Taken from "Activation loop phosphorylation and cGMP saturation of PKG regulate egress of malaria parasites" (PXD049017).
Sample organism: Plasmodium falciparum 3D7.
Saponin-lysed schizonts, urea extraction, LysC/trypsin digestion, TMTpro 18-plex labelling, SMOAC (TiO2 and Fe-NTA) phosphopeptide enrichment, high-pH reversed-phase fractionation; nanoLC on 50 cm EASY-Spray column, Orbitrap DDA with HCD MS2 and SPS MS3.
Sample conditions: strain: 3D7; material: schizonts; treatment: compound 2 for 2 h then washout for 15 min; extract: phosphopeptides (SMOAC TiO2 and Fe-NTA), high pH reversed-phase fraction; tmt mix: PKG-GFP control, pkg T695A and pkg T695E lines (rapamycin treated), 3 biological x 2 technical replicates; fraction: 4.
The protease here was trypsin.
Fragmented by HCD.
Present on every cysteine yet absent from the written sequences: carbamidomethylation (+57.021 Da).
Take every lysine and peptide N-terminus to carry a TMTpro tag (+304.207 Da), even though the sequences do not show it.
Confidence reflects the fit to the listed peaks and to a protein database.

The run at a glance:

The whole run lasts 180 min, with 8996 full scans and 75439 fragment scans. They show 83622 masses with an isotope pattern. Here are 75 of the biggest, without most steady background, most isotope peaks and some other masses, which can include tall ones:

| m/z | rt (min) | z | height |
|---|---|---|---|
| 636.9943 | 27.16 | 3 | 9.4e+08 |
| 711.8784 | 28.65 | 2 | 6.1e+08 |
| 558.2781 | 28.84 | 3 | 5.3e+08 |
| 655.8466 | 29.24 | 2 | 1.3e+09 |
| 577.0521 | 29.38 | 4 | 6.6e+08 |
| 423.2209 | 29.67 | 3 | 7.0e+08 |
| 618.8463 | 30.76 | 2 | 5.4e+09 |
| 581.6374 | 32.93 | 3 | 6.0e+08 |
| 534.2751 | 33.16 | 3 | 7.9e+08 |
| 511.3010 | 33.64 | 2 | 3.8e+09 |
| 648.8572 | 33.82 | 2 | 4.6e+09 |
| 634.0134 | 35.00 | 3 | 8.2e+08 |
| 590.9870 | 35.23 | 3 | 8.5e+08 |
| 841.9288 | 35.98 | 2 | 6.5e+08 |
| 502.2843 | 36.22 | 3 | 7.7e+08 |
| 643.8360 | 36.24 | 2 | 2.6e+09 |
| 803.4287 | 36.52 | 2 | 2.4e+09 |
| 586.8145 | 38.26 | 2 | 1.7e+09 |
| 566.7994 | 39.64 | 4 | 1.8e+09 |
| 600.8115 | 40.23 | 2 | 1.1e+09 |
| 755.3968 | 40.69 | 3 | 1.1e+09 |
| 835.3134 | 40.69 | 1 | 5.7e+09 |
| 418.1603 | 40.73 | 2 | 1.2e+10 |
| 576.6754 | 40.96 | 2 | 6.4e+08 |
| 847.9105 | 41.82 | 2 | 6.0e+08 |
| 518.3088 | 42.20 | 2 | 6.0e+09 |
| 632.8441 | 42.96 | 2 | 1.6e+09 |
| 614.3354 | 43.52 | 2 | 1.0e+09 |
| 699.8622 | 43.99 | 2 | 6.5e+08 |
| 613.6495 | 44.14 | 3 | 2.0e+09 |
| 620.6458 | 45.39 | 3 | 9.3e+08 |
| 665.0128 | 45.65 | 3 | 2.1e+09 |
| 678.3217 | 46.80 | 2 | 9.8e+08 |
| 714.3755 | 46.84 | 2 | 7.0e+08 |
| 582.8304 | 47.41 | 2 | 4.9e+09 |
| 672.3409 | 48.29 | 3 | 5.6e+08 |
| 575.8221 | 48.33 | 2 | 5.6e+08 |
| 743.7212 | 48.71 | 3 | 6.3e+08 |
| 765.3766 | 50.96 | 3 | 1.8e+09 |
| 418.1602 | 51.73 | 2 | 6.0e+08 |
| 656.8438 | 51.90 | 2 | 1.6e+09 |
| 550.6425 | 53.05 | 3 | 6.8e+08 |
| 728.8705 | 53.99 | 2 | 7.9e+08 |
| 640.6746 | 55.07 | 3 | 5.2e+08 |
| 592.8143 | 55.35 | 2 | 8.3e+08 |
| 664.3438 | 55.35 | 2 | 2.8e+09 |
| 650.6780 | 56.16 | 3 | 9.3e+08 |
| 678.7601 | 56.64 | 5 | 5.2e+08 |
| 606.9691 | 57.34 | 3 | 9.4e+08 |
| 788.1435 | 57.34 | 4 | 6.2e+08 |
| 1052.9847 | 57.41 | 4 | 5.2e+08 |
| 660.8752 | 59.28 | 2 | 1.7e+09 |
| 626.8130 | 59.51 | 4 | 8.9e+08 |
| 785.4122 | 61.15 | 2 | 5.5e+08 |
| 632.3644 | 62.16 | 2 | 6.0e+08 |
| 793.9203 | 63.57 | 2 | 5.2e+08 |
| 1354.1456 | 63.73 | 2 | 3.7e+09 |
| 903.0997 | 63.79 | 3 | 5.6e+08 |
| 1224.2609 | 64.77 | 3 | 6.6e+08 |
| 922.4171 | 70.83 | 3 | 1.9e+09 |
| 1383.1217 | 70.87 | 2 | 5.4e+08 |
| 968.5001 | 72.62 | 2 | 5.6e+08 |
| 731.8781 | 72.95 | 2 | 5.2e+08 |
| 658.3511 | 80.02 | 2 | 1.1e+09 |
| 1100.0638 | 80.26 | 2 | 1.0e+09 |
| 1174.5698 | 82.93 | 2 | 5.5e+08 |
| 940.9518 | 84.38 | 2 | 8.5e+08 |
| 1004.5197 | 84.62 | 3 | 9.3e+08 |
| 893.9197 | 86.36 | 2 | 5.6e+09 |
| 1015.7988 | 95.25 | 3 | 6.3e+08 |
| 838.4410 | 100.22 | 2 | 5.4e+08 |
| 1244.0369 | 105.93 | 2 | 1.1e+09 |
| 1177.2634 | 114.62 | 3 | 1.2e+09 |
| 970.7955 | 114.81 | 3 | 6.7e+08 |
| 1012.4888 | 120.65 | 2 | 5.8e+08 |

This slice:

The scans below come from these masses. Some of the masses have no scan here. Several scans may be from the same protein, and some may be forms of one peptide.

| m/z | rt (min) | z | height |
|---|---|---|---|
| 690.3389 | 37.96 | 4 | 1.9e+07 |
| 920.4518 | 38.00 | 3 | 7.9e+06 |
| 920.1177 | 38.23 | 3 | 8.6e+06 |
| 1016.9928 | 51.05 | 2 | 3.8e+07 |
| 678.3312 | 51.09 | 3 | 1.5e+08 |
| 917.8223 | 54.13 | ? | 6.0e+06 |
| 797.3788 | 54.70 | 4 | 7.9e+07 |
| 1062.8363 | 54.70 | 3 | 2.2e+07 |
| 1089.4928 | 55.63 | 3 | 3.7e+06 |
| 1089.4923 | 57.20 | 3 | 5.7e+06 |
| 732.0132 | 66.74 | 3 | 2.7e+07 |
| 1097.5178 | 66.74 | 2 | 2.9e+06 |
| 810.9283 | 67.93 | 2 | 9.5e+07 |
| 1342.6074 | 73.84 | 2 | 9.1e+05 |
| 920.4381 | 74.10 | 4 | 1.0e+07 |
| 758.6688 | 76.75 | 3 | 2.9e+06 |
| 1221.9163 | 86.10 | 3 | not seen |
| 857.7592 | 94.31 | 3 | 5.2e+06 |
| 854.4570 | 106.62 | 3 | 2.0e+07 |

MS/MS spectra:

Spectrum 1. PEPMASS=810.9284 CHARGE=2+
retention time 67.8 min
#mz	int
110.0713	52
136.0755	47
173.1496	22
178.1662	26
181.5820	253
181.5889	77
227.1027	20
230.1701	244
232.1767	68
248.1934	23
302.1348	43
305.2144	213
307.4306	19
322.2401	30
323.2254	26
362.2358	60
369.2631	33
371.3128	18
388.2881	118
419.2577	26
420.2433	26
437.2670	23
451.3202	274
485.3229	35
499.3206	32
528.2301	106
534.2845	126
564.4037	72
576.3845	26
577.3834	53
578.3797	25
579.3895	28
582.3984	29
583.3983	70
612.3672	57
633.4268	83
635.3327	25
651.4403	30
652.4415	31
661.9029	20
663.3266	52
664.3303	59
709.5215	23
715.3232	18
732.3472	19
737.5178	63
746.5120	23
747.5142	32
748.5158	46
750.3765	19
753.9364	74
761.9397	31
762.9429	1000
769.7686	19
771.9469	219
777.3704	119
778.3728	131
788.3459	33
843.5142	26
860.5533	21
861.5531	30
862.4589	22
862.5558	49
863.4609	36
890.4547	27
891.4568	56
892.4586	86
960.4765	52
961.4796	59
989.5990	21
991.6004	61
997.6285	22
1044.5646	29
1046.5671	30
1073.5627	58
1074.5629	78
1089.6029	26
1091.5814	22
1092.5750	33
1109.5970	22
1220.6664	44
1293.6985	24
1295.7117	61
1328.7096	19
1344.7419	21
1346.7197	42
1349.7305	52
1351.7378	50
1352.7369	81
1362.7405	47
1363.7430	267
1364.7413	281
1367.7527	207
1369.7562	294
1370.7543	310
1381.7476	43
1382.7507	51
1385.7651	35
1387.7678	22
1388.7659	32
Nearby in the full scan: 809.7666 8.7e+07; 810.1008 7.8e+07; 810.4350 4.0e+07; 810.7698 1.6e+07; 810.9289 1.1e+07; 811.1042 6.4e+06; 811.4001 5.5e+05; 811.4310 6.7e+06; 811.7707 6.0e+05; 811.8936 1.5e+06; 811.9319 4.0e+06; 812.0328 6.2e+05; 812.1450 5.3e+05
Best hit: GGDENIS[Phospho]LK 90%
From: RNA-binding protein, putative (PF3D7_1004400, Q8IJZ3)
Fragment ions:
305.2144: whole tag
362.2358: b1
419.2577: b2
451.3202: y1
534.2845: b3
564.4037: y2
633.4268: y3-H3PO4
635.3327: a4
663.3266: b4
746.5120: y4-H3PO4
761.9397: precursor-H3PO4++
777.3704: b5
860.5533: y5-H3PO4
862.4589: a6
890.4547: b6
989.5990: y6-H3PO4

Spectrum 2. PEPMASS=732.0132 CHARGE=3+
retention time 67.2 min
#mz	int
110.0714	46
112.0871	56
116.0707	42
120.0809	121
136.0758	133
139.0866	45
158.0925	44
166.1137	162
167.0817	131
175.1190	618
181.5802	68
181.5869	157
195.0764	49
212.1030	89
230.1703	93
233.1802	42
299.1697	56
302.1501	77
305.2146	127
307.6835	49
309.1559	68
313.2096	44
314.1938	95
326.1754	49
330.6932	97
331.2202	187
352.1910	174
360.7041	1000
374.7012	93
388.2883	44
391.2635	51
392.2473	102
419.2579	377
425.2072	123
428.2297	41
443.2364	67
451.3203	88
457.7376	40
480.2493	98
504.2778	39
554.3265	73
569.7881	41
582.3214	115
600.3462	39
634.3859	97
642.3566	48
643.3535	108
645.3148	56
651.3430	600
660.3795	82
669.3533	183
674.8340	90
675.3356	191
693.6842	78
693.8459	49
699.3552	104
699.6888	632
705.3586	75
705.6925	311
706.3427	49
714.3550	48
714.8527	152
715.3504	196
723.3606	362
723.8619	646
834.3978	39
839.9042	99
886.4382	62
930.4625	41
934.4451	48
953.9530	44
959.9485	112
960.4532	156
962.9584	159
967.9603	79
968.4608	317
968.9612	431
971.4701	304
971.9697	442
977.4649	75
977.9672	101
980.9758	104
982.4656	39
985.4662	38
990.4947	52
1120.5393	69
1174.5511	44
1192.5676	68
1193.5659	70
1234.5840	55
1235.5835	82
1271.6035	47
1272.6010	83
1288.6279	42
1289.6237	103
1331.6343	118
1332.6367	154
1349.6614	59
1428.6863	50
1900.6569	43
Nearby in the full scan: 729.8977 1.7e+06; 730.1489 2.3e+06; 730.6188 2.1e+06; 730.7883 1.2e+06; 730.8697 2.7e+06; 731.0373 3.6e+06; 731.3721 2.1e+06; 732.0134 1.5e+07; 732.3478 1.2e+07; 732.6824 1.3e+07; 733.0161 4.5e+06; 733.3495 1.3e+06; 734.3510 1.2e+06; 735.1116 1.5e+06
Best hit: NYS[Phospho]PPNFSNESIERR 99%
From: RNA-binding protein, putative (PF3D7_1004400, Q8IJZ3)
Fragment ions:
112.0871: R-NH3 immonium
120.0809: F immonium
136.0758: Y immonium
158.0925: y1-NH3
166.1137: y2++
175.1190: y1
305.2146: whole tag
309.1559: int(PPN)
313.2096: y2-H2O
314.1938: y2-NH3
330.6932: y5++
331.2202: y2
391.2635: a1
419.2579: b1
443.2364: y3-NH3
554.3265: a2
582.3214: b2
643.3535: y5-NH3
651.3430: b3-H3PO4
660.3795: y5
674.8340: y11++
699.3552: precursor-H3PO4+++
714.3550: y12-H2O++
714.8527: y12-NH3++
715.3504: y12-NH3++ iso1
723.3606: y12++
886.4382: y7-NH3
990.4947: y8
1120.5393: y9-NH3
1234.5840: y10-NH3
1235.5835: y10-NH3 iso1
1331.6343: y11-NH3
1332.6367: y11-NH3 iso1
1428.6863: y12-NH3

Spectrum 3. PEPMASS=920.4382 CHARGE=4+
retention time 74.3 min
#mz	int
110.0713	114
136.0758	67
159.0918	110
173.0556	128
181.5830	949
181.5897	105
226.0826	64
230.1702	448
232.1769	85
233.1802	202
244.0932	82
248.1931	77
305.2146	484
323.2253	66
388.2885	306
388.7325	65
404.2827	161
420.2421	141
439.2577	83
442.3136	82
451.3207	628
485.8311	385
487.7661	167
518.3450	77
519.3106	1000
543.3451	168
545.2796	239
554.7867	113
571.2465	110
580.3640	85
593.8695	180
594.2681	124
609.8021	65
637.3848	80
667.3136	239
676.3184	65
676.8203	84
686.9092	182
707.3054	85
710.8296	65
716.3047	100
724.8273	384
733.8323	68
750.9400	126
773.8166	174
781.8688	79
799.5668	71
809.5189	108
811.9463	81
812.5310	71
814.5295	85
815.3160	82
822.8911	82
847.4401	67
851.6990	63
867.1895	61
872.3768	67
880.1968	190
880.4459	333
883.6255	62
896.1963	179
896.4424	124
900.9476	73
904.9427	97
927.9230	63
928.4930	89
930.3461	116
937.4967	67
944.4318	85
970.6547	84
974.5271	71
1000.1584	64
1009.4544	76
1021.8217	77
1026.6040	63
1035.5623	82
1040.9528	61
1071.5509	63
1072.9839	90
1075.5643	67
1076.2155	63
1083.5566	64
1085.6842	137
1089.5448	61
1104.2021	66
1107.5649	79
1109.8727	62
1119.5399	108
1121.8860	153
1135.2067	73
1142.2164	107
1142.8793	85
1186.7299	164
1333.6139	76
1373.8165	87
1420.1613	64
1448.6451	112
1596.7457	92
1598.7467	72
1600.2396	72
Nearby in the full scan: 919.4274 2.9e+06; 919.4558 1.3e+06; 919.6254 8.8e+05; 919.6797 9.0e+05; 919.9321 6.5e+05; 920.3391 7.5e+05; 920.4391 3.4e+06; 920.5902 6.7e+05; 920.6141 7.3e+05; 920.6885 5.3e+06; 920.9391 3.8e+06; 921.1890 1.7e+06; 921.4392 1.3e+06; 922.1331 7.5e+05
Best hit: VDTRES[Phospho]DEDDLM[Oxidation]ENEQWTDSKK 95%
From: RNA-binding protein, putative (PF3D7_1004400, Q8IJZ3)
Fragment ions:
159.0918: W immonium
226.0826: int(EN-H2O)
244.0932: int(EN)
305.2146: whole tag
388.7325: b4++
404.2827: b1
442.3136: y2++
451.3207: y1
485.8311: y3++
487.7661: b6-H3PO4++
519.3106: b2
543.3451: y4++
545.2796: b7-H3PO4++
593.8695: y5++
594.2681: b7++
609.8021: b8-H3PO4++
667.3136: b9-H3PO4++
686.9092: y6++
716.3047: b9++
724.8273: b10-H3PO4++
750.9400: y7++
773.8166: b10++
883.6255: y2
928.4930: y10-NH3++
970.6547: y3
974.5271: b6-H3PO4
1040.9528: b15-H3PO4++
1085.6842: y4
1089.5448: b7-H3PO4
1186.7299: y5
1333.6139: b9-H3PO4
1448.6451: b10-H3PO4

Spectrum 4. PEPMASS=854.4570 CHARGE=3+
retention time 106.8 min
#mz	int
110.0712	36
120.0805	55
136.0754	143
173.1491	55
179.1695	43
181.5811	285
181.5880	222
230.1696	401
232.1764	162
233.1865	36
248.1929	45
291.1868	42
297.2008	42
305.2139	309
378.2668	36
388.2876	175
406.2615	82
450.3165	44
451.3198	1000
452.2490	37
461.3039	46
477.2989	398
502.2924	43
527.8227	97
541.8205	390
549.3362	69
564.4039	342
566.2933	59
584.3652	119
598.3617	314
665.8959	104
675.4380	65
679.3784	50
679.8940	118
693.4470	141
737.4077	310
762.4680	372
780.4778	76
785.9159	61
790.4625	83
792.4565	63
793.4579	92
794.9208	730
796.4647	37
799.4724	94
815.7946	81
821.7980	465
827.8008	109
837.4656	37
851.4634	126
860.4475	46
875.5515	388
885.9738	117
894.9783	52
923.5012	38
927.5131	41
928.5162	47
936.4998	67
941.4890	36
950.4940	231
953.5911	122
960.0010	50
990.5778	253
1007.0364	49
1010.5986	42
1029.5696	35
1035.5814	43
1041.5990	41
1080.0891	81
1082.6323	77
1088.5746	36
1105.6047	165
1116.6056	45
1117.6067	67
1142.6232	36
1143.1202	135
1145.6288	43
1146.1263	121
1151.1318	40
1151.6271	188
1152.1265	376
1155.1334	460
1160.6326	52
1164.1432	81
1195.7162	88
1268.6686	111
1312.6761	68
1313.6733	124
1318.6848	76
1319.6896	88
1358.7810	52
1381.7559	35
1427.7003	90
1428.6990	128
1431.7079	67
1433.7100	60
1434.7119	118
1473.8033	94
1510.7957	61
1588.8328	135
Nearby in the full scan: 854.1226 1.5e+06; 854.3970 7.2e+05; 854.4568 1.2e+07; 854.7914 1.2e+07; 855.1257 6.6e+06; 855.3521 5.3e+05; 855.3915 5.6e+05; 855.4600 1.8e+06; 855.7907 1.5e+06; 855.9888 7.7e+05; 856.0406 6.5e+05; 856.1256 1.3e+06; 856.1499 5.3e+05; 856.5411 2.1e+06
Best hit: TKDELYDDIS[Phospho]EIK 99%
From: RNA-binding protein, putative (PF3D7_1004400, Q8IJZ3)
Fragment ions:
136.0754: Y immonium
305.2139: whole tag
378.2668: a1
406.2615: b1
451.3198: y1
477.2989: b3++
541.8205: b4++
564.4039: y2
598.3617: b5++
675.4380: y3-H2O
679.8940: b6++
693.4470: y3
737.4077: b7++
762.4680: y4-H3PO4
785.9159: b8-H2O++
790.4625: int(KDEL)
794.9208: b8++
821.7980: precursor-H3PO4+++
851.4634: b9++
860.4475: y4
875.5515: y5-H3PO4
885.9738: b10-H3PO4++
950.4940: b11-H3PO4++
953.5911: b3
990.5778: y6-H3PO4
1007.0364: b12-H3PO4++
1029.5696: y12-H3PO4++
1082.6323: b4
1105.6047: y7-H3PO4
1195.7162: b5
1268.6686: y8-H3PO4
1358.7810: b6
1381.7559: y9-H3PO4
1473.8033: b7
1510.7957: y10-H3PO4
1588.8328: b8

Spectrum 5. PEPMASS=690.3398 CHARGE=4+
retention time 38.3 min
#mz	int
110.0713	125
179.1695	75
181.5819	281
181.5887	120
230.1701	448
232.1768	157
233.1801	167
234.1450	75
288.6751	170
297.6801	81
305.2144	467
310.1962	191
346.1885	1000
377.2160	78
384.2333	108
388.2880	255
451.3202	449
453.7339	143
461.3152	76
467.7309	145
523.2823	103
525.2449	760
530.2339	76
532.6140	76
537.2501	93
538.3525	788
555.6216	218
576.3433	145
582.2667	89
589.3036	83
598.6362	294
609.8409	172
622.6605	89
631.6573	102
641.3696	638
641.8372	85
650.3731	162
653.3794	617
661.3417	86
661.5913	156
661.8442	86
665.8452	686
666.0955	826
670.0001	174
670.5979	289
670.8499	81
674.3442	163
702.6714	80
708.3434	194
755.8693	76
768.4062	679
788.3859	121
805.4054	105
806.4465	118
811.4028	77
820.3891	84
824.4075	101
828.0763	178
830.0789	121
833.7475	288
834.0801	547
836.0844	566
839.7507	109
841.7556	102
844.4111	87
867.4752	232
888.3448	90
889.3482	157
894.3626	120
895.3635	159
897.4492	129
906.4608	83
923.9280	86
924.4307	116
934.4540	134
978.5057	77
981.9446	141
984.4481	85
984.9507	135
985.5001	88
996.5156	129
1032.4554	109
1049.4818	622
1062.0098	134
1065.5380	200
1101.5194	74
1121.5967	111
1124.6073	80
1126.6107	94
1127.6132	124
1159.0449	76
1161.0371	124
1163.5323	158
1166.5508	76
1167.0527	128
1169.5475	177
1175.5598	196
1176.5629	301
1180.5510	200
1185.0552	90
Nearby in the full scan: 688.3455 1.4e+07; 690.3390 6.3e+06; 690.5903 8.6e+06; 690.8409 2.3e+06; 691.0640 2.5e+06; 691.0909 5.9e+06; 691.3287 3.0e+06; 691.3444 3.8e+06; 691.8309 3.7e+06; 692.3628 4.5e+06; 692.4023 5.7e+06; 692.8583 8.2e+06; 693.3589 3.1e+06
Best hit: RDDNEDNKS[Phospho]EVDDSK 99%
From: RNA-binding protein, putative (PF3D7_1004400, Q8IJZ3)
Fragment ions:
288.6751: b2++
305.2144: whole tag
346.1885: b3++
451.3202: y1
461.3152: b1
467.7309: b5++
525.2449: b6++
532.6140: b8+++
538.3525: y2
576.3433: b2
582.2667: b7++
653.3794: y3
665.8452: precursor-H3PO4++++
666.0955: precursor-H3PO4++++ iso1
674.3442: b3-NH3
768.4062: y4
788.3859: b4-NH3
805.4054: b4
806.4465: y9-H3PO4++
867.4752: y5
897.4492: b10-H3PO4++
906.4608: a5
934.4540: b5
978.5057: y6-H2O
985.5001: y12-H3PO4++
996.5156: y6
1032.4554: b6-NH3
1049.4818: b6
1062.0098: b13-H3PO4++
1065.5380: y7-H3PO4
1163.5323: b7

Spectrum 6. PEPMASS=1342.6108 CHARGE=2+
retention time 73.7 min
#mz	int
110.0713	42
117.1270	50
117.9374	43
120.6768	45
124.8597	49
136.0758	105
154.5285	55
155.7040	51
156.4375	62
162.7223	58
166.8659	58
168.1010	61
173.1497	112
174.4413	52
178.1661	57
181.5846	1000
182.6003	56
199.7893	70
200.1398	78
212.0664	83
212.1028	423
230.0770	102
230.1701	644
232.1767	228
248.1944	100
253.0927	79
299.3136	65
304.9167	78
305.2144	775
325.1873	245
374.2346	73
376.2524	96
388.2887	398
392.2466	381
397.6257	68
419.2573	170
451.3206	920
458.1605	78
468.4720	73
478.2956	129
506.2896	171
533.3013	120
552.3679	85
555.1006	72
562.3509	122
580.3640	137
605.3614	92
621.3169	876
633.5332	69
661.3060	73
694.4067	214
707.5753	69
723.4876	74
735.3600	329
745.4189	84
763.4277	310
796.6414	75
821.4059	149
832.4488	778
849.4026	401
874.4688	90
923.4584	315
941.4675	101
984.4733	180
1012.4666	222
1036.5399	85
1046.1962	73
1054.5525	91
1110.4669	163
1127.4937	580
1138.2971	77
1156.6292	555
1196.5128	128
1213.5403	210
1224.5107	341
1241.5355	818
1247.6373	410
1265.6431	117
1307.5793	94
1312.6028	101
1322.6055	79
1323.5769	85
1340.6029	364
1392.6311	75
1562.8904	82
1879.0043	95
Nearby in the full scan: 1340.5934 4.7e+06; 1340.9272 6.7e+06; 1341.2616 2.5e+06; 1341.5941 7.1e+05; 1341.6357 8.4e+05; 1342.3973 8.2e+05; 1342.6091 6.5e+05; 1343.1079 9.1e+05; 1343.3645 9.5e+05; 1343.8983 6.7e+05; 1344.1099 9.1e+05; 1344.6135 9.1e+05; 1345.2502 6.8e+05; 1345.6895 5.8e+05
Best hit: no reliable match

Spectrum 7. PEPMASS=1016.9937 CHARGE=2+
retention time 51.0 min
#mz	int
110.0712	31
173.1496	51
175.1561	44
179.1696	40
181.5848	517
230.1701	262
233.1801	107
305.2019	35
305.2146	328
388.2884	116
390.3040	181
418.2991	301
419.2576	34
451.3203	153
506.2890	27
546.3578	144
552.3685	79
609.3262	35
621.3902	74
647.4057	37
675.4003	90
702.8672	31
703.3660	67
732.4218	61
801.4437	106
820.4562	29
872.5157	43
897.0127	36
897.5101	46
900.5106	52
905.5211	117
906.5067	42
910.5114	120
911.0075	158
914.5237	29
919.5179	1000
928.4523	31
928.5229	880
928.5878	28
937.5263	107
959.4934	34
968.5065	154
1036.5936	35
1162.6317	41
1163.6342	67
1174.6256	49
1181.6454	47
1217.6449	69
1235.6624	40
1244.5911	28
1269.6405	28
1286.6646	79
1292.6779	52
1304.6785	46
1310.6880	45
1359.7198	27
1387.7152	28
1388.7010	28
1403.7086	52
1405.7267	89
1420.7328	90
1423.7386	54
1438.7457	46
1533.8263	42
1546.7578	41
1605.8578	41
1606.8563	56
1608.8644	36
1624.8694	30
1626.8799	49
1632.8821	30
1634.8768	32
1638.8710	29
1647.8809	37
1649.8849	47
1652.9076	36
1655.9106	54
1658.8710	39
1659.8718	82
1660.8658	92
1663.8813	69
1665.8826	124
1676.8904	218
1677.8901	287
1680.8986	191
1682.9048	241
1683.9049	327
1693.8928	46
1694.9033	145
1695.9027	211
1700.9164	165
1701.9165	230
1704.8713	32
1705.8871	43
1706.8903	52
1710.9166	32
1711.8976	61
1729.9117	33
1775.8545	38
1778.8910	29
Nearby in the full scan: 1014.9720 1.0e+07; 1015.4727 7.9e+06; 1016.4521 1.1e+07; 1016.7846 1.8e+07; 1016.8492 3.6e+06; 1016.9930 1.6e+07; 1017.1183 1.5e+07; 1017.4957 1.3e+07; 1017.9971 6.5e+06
Best hit: LQEGS[Phospho]VCRS[Phospho]TK 90%
From: RNA-binding protein, putative (PF3D7_1004400, Q8IJZ3)
Fragment ions:
305.2146: whole tag
390.3040: a1
418.2991: b1
451.3203: y1
546.3578: b2
552.3685: y2
621.3902: y3-H3PO4
647.4057: a3
675.4003: b3
732.4218: b4
801.4437: b5-H3PO4
900.5106: b6-H3PO4
937.5263: y5-H3PO4
1036.5936: y6-H3PO4

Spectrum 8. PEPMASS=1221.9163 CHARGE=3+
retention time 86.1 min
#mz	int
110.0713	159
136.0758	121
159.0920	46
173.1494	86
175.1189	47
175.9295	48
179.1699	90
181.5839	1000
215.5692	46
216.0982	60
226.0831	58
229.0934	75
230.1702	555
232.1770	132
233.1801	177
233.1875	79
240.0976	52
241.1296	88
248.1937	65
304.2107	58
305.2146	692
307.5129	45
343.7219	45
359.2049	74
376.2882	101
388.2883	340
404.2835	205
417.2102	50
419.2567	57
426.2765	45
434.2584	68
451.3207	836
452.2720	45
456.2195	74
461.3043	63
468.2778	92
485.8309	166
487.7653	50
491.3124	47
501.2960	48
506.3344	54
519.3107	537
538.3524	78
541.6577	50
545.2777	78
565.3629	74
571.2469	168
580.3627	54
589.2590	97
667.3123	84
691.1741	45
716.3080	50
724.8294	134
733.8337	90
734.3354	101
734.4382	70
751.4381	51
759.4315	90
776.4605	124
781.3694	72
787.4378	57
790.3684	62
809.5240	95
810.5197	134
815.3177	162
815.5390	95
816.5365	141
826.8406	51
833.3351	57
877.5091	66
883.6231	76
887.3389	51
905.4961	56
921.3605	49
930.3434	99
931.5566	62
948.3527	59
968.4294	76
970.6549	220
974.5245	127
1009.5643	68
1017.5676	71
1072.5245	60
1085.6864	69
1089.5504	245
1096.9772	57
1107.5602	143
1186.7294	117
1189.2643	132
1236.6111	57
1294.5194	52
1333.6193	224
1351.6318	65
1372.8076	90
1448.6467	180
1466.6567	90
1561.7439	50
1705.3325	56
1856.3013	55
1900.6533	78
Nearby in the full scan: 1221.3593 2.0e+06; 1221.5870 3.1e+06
Best hit: VDTRES[Phospho]DEDDLMENEQWTDSKK at M+1 99%
From: RNA-binding protein, putative (PF3D7_1004400, Q8IJZ3)
Fragment ions:
159.0920: W immonium
305.2146: whole tag
376.2882: a1
404.2835: b1
451.3207: y1
485.8309: y3++
487.7653: b6-H3PO4++
491.3124: a2
501.2960: b2-H2O
519.3107: b2
545.2777: b7-H3PO4++
667.3123: b9-H3PO4++
716.3080: b9++
724.8294: b10-H3PO4++
759.4315: b4-NH3
776.4605: b4
781.3694: b11-H3PO4++
877.5091: a5
883.6231: y2
905.4961: b5
968.4294: b14-H3PO4++
970.6549: y3
974.5245: b6-H3PO4
1085.6864: y4
1089.5504: b7-H3PO4
1096.9772: b16-H3PO4++
1186.7294: y5
1333.6193: b9-H3PO4
1372.8076: y6
1448.6467: b10-H3PO4
1561.7439: b11-H3PO4

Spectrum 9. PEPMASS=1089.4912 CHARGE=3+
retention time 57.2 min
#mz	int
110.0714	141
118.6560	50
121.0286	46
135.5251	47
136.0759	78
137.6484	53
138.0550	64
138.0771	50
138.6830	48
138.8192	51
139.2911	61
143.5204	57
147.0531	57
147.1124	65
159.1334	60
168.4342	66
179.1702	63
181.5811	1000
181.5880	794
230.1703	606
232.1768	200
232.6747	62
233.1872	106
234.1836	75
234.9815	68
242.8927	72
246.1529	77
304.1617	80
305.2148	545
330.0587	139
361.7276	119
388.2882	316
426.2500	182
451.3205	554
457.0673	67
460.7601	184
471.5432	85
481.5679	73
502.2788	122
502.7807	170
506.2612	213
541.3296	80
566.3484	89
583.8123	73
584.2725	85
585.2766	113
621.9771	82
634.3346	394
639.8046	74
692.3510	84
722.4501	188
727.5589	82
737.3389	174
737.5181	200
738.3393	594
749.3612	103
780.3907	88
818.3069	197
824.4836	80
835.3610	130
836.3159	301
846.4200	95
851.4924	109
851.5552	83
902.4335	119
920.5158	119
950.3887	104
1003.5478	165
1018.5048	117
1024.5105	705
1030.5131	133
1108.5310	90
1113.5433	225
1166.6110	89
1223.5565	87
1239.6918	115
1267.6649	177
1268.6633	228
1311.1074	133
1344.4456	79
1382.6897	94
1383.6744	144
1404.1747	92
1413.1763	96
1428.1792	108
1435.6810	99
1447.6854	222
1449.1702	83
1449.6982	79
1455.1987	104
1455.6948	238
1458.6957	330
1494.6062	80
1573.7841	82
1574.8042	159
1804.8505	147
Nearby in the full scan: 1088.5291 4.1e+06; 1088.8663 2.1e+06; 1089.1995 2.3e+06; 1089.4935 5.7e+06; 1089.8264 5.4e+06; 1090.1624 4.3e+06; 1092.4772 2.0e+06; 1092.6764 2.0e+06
Best hit: KNEEEGYDDDTYT[Phospho]S[Phospho]ERDK 70%; KNEEEGYDDDT[Phospho]YTS[Phospho]ERDK 10%; KNEEEGYDDDTY[Phospho]TS[Phospho]ERDK 5%
From: RNA-binding protein, putative (PF3D7_1004400, Q8IJZ3)
Fragment ions, taking the likeliest candidate:
136.0759: Y immonium
305.2148: whole tag
361.7276: y3++
426.2500: y4++
451.3205: y1
460.7601: y5-H3PO4++
566.3484: y2
722.4501: y3
737.5181: b1
851.4924: y4
851.5552: b2
902.4335: b10++
920.5158: y5-H3PO4

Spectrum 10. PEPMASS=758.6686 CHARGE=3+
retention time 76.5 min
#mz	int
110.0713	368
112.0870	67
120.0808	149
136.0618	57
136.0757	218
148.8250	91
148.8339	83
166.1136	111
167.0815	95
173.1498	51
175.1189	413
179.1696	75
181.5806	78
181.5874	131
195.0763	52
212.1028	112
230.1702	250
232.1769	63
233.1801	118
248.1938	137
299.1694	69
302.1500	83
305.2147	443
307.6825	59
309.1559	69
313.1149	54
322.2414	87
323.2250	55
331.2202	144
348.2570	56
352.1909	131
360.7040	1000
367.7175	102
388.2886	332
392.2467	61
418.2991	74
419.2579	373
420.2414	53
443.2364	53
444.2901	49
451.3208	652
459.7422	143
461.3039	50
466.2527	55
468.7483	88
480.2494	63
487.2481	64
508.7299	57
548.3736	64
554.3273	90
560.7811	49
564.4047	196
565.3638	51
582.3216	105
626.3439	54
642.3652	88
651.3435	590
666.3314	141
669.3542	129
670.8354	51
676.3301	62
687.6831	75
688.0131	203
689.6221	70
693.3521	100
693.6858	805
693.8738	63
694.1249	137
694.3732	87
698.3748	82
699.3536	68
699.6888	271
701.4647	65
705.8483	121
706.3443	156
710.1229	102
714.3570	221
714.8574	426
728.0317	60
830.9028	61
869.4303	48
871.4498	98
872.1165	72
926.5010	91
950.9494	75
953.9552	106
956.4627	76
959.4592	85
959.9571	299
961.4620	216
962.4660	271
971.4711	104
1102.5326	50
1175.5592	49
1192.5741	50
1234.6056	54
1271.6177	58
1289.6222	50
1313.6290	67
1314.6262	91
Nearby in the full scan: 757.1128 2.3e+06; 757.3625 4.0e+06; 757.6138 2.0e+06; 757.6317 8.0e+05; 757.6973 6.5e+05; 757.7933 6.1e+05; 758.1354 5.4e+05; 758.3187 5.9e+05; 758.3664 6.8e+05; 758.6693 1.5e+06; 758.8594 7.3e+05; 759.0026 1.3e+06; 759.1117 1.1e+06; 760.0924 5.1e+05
Compared with scan 2, the neutral mass is about 79.97 Da heavier. The peaks in common include scan 2's b1, b2, y1, y2 and y2++.
Best hit: NYS[Phospho]PPNFSNES[Phospho]IERR 50%; NYS[Phospho]PPNFS[Phospho]NESIERR 35%; NYSPPNFS[Phospho]NES[Phospho]IERR 5%
From: RNA-binding protein, putative (PF3D7_1004400, Q8IJZ3)
Fragment ions, taking the likeliest candidate:
112.0870: R-NH3 immonium
120.0808: F immonium
136.0757: Y immonium
166.1136: y2++
175.1189: y1
305.2147: whole tag
331.2202: y2
419.2579: b1
443.2364: y3-NH3
554.3273: a2
582.3216: b2
642.3652: y5-H3PO4
651.3435: b3-H3PO4
714.3570: y12-H3PO4++

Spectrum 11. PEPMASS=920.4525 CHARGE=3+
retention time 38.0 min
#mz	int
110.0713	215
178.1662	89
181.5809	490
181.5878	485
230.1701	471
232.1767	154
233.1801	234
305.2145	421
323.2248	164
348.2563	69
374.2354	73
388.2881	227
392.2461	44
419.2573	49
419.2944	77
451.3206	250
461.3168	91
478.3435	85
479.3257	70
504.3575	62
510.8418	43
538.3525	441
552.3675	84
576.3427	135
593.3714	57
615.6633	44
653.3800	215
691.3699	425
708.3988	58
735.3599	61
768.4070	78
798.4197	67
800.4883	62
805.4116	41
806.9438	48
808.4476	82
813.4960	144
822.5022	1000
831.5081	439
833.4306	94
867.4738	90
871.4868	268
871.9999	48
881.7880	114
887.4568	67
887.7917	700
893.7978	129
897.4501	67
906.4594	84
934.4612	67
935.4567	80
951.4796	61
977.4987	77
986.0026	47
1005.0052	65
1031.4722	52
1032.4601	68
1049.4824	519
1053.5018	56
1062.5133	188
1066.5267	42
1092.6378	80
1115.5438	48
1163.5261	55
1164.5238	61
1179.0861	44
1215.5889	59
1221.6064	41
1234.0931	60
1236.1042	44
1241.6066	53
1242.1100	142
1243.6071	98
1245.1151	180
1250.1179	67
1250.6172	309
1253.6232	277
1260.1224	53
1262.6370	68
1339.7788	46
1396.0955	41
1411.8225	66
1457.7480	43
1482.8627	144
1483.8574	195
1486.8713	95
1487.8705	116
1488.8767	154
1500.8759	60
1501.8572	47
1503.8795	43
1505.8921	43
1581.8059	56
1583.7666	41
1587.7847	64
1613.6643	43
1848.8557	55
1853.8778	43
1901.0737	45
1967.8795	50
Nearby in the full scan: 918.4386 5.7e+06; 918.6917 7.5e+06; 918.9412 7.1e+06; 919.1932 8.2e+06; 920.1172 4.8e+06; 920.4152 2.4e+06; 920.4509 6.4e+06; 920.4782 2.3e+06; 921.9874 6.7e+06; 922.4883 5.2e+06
Best hit: RDDNEDNKS[Phospho]EVDDSK at M+1 65%; RDDNEDN[Deamidated]KS[Phospho]EVDDSK 30%
From: RNA-binding protein, putative (PF3D7_1004400, Q8IJZ3)
Fragment ions, taking the likeliest candidate:
305.2145: whole tag
451.3206: y1
461.3168: b1
538.3525: y2
576.3427: b2
653.3800: y3
691.3699: b3
768.4070: y4
798.4197: b8++
805.4116: b4
867.4738: y5
887.4568: precursor-H3PO4+++
887.7917: precursor-H3PO4+++ iso1
897.4501: b10-H3PO4++
906.4594: a5
934.4612: b5
935.4567: b5 iso1
1031.4722: b6-H2O
1032.4601: b6-NH3
1049.4824: b6
1163.5261: b7
1164.5238: b7 iso1

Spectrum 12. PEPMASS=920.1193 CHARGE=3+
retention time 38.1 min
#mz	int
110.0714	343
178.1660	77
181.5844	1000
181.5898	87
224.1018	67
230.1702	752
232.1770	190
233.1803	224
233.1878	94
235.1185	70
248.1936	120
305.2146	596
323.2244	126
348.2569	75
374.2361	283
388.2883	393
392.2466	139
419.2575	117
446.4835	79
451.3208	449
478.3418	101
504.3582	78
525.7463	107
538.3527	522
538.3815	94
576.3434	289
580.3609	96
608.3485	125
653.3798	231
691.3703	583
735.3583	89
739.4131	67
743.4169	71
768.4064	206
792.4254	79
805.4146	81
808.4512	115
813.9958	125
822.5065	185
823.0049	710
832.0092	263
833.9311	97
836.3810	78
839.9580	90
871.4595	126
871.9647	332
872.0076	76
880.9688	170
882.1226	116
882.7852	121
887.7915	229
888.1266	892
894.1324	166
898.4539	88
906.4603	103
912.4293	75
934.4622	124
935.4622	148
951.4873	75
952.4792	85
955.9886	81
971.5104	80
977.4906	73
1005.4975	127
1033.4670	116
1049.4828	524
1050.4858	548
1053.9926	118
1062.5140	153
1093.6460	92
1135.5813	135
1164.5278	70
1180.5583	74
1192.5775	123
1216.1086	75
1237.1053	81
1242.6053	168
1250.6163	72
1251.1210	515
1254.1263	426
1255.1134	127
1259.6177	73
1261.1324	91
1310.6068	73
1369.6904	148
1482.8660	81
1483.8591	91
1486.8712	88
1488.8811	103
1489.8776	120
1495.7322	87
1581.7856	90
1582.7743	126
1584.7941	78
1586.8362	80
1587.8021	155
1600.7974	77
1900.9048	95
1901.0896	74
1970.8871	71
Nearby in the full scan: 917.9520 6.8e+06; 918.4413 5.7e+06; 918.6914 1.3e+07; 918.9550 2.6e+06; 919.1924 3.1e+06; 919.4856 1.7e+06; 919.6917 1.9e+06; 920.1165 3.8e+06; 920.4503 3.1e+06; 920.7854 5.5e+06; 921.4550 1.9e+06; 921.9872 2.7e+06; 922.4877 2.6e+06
The same neutral mass as scan 5, at another charge and at about the same time. Recurring here: scan 5's b2, b4, b5, b6, y1, y2, y3 and y4.
Best hit: RDDNEDNKS[Phospho]EVDDSK 99%
From: RNA-binding protein, putative (PF3D7_1004400, Q8IJZ3)
Fragment ions:
305.2146: whole tag
451.3208: y1
538.3527: y2
576.3434: b2
653.3798: y3
691.3703: b3
768.4064: y4
805.4146: b4
906.4603: a5
934.4622: b5
1049.4828: b6
1050.4858: b6 iso1

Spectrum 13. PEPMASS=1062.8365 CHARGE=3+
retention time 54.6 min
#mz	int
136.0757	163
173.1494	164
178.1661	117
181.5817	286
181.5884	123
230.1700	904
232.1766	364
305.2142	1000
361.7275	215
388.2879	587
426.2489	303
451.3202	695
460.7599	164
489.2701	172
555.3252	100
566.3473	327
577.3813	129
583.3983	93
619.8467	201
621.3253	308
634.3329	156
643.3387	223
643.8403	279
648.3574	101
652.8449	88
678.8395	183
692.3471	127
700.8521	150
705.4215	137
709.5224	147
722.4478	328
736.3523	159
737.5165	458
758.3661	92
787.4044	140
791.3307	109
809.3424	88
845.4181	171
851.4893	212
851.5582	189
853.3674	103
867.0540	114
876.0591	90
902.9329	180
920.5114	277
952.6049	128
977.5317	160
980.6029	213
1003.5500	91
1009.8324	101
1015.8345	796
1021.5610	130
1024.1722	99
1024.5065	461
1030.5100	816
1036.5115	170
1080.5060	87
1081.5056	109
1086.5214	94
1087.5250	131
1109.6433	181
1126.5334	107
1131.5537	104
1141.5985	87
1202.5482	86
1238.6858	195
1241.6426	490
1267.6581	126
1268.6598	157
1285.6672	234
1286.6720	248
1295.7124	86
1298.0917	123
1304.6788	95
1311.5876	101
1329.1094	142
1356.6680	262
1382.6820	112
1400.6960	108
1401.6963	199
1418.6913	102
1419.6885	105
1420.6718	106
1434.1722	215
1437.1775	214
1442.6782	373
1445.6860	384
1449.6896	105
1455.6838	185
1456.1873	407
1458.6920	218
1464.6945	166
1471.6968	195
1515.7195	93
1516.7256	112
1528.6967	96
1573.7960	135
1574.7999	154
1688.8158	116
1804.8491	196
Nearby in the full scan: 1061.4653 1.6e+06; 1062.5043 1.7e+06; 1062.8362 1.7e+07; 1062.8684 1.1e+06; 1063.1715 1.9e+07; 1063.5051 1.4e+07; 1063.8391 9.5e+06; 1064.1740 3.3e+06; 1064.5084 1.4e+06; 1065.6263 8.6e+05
Best hit: KNEEEGYDDDTYTS[Phospho]ERDK 98%
From: RNA-binding protein, putative (PF3D7_1004400, Q8IJZ3)
Fragment ions:
136.0757: Y immonium
305.2142: whole tag
361.7275: y3++
426.2489: y4++
451.3202: y1
460.7599: y5-H3PO4++
555.3252: b4++
566.3473: y2
619.8467: b5++
643.3387: y8-H3PO4++
643.8403: y8-H3PO4++ iso1
648.3574: b6++
700.8521: y9-H3PO4++
705.4215: y3-NH3
709.5224: a1
722.4478: y3
737.5165: b1
758.3661: y10-H3PO4++
787.4044: b8++
851.4893: y4
851.5582: b2
920.5114: y5-H3PO4
952.6049: a3
980.6029: b3
1021.5610: y6-H3PO4
1109.6433: b4
1238.6858: b5
1285.6672: y8-H3PO4
1286.6720: y8-H3PO4 iso1
1295.7124: b6
1400.6960: y9-H3PO4
1515.7195: y10-H3PO4
1516.7256: y10-H3PO4 iso1
1573.7960: b8
1574.7999: b8 iso1
1688.8158: b9

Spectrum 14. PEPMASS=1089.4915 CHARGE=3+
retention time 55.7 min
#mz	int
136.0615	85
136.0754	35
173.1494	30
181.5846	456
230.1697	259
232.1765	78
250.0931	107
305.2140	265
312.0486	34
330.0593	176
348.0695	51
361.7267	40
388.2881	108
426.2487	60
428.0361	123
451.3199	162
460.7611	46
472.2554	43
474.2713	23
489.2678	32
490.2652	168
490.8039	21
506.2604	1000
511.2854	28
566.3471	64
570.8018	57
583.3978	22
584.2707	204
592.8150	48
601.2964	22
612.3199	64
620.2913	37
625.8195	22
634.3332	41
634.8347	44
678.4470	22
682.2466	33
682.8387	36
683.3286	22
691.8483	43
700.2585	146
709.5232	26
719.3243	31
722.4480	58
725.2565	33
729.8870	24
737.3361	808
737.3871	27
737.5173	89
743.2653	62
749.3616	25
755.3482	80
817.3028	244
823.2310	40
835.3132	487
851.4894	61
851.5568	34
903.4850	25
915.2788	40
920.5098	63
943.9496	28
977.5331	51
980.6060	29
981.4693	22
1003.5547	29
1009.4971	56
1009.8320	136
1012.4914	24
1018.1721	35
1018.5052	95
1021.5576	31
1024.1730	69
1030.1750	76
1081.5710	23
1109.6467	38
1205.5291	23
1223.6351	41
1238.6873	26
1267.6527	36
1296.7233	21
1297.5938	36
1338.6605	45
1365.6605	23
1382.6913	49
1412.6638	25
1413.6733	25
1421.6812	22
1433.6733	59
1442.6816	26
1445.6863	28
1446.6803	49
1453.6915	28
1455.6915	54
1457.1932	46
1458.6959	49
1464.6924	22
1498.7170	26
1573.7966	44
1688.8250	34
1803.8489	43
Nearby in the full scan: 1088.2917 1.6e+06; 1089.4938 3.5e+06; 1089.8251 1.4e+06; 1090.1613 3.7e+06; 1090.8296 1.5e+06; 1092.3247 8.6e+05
Compared with scan 13, this peptide measures about 79.97 Da heavier. Shared peaks include scan 13's b8, b9, y1, y2, y3, y3++, y4 and y4++.
Best hit: KNEEEGYDDDT[Phospho]YTS[Phospho]ERDK 98%
From: RNA-binding protein, putative (PF3D7_1004400, Q8IJZ3)
Fragment ions:
136.0754: Y immonium
305.2140: whole tag
361.7267: y3++
426.2487: y4++
451.3199: y1
460.7611: y5-H3PO4++
490.8039: b3++
511.2854: y6-H3PO4++
566.3471: y2
592.8150: y7-H3PO4++
683.3286: y8-H3PO4++
709.5232: a1
722.4480: y3
729.8870: b7++
737.5173: b1
851.4894: y4
851.5568: b2
920.5098: y5-H3PO4
943.9496: b11-H3PO4++
980.6060: b3
1021.5576: y6-H3PO4
1109.6467: b4
1238.6873: b5
1573.7966: b8
1688.8250: b9
1803.8489: b10

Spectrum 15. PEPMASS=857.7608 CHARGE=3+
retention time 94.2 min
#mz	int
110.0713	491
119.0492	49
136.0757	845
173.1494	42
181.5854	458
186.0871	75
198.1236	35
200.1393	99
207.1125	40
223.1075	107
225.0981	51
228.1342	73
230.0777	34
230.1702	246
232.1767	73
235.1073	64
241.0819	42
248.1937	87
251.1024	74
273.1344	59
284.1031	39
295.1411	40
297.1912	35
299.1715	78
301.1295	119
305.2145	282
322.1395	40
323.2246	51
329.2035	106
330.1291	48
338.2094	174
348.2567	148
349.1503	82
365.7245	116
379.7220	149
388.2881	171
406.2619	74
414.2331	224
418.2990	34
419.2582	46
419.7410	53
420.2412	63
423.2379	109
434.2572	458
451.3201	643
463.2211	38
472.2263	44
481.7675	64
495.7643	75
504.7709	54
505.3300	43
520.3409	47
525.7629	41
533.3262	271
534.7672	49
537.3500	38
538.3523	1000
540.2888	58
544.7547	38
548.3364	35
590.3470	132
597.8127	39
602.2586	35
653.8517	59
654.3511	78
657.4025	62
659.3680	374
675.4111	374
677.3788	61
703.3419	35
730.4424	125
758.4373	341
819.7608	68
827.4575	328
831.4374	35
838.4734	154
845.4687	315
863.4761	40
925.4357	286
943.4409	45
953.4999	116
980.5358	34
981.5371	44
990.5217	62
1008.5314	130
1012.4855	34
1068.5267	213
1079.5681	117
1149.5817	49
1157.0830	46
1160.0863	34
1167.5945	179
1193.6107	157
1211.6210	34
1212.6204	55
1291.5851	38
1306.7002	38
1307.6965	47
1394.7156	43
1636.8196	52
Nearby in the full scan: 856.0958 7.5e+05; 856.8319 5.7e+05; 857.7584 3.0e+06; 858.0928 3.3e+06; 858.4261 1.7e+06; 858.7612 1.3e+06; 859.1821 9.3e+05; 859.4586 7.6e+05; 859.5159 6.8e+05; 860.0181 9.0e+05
Best hit: EVGS[Phospho]VSYANIVDDYHSK 70%; EVGSVS[Phospho]YANIVDDYHSK 25%
From: RNA-binding protein, putative (PF3D7_1004400, Q8IJZ3)
Fragment ions, taking the likeliest candidate:
110.0713: H immonium
136.0757: Y immonium
186.0871: int(AN)
200.1393: int(NI-CO)
207.1125: int(YA-CO)
223.1075: int(SY-CO)
225.0981: int(HS)
228.1342: int(NI)
235.1073: int(YA)
251.1024: int(SY)
273.1344: int(YH-CO)
299.1715: int(ANI)
301.1295: int(YH)
305.2145: whole tag
322.1395: int(SYA)
329.2035: y3-H2O++
330.1291: int(VDD)
338.2094: y3++
349.1503: int(YAN)
406.2619: a1
419.7410: y4++
434.2572: b1
451.3201: y1
505.3300: a2
520.3409: y2-H2O
525.7629: y6-H2O++
533.3262: b2
534.7672: y6++
538.3523: y2
590.3470: b3
657.4025: y3-H2O
659.3680: b4-H3PO4
675.4111: y3
758.4373: b5-H3PO4
838.4734: y4
845.4687: b6-H3PO4
925.4357: b6-H2O
943.4409: b6
953.4999: y5
1008.5314: b7-H3PO4
1068.5267: y6
1079.5681: b8-H3PO4
1149.5817: y7-H2O
1167.5945: y7
1193.6107: b9-H3PO4
1291.5851: b9
1306.7002: b10-H3PO4
1307.6965: b10-H3PO4 iso1
1394.7156: y9

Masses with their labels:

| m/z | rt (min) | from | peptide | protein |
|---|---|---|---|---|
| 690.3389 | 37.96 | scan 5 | RDDNEDNKS[Phospho]EVDDSK | RNA-binding protein, putative (Q8IJZ3) |
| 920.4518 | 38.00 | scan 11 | RDDNEDNKS[Phospho]EVDDSK at M+1 (uncertain) | RNA-binding protein, putative (Q8IJZ3) |
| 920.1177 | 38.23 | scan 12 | RDDNEDNKS[Phospho]EVDDSK | RNA-binding protein, putative (Q8IJZ3) |
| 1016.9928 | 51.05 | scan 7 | LQEGS[Phospho]VCRS[Phospho]TK | RNA-binding protein, putative (Q8IJZ3) |
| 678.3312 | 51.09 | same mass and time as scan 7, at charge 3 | LQEGS[Phospho]VCRS[Phospho]TK | RNA-binding protein, putative (Q8IJZ3) |
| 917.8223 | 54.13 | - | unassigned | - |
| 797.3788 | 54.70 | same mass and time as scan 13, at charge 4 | KNEEEGYDDDTYTS[Phospho]ERDK | RNA-binding protein, putative (Q8IJZ3) |
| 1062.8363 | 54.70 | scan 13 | KNEEEGYDDDTYTS[Phospho]ERDK | RNA-binding protein, putative (Q8IJZ3) |
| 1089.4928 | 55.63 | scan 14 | KNEEEGYDDDT[Phospho]YTS[Phospho]ERDK | RNA-binding protein, putative (Q8IJZ3) |
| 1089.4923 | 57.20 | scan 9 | KNEEEGYDDDTYT[Phospho]S[Phospho]ERDK (site uncertain) | RNA-binding protein, putative (Q8IJZ3) |
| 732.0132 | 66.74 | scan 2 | NYS[Phospho]PPNFSNESIERR | RNA-binding protein, putative (Q8IJZ3) |
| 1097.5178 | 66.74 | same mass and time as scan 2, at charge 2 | NYS[Phospho]PPNFSNESIERR | RNA-binding protein, putative (Q8IJZ3) |
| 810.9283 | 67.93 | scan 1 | GGDENIS[Phospho]LK | RNA-binding protein, putative (Q8IJZ3) |
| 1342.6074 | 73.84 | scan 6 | unassigned | - |
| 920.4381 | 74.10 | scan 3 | VDTRES[Phospho]DEDDLM[Oxidation]ENEQWTDSKK | RNA-binding protein, putative (Q8IJZ3) |
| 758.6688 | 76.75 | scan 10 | NYS[Phospho]PPNFSNES[Phospho]IERR (site uncertain) | RNA-binding protein, putative (Q8IJZ3) |
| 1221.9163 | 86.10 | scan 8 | VDTRES[Phospho]DEDDLMENEQWTDSKK at M+1 | RNA-binding protein, putative (Q8IJZ3) |
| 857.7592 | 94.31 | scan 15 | EVGS[Phospho]VSYANIVDDYHSK (site uncertain) | RNA-binding protein, putative (Q8IJZ3) |
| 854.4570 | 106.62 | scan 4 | TKDELYDDIS[Phospho]EIK | RNA-binding protein, putative (Q8IJZ3) |

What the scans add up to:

- Scans 1, 2, 3, 4, 5, 7, 8, 9, 10, 11, 12, 13, 14 and 15: 8 peptides of RNA-binding protein, putative (PF3D7_1004400, Q8IJZ3). These scans cover residues 423-437, 462-478, 578-592, 679-687, 728-751, 775-792 and 847-868 of its 880 residues.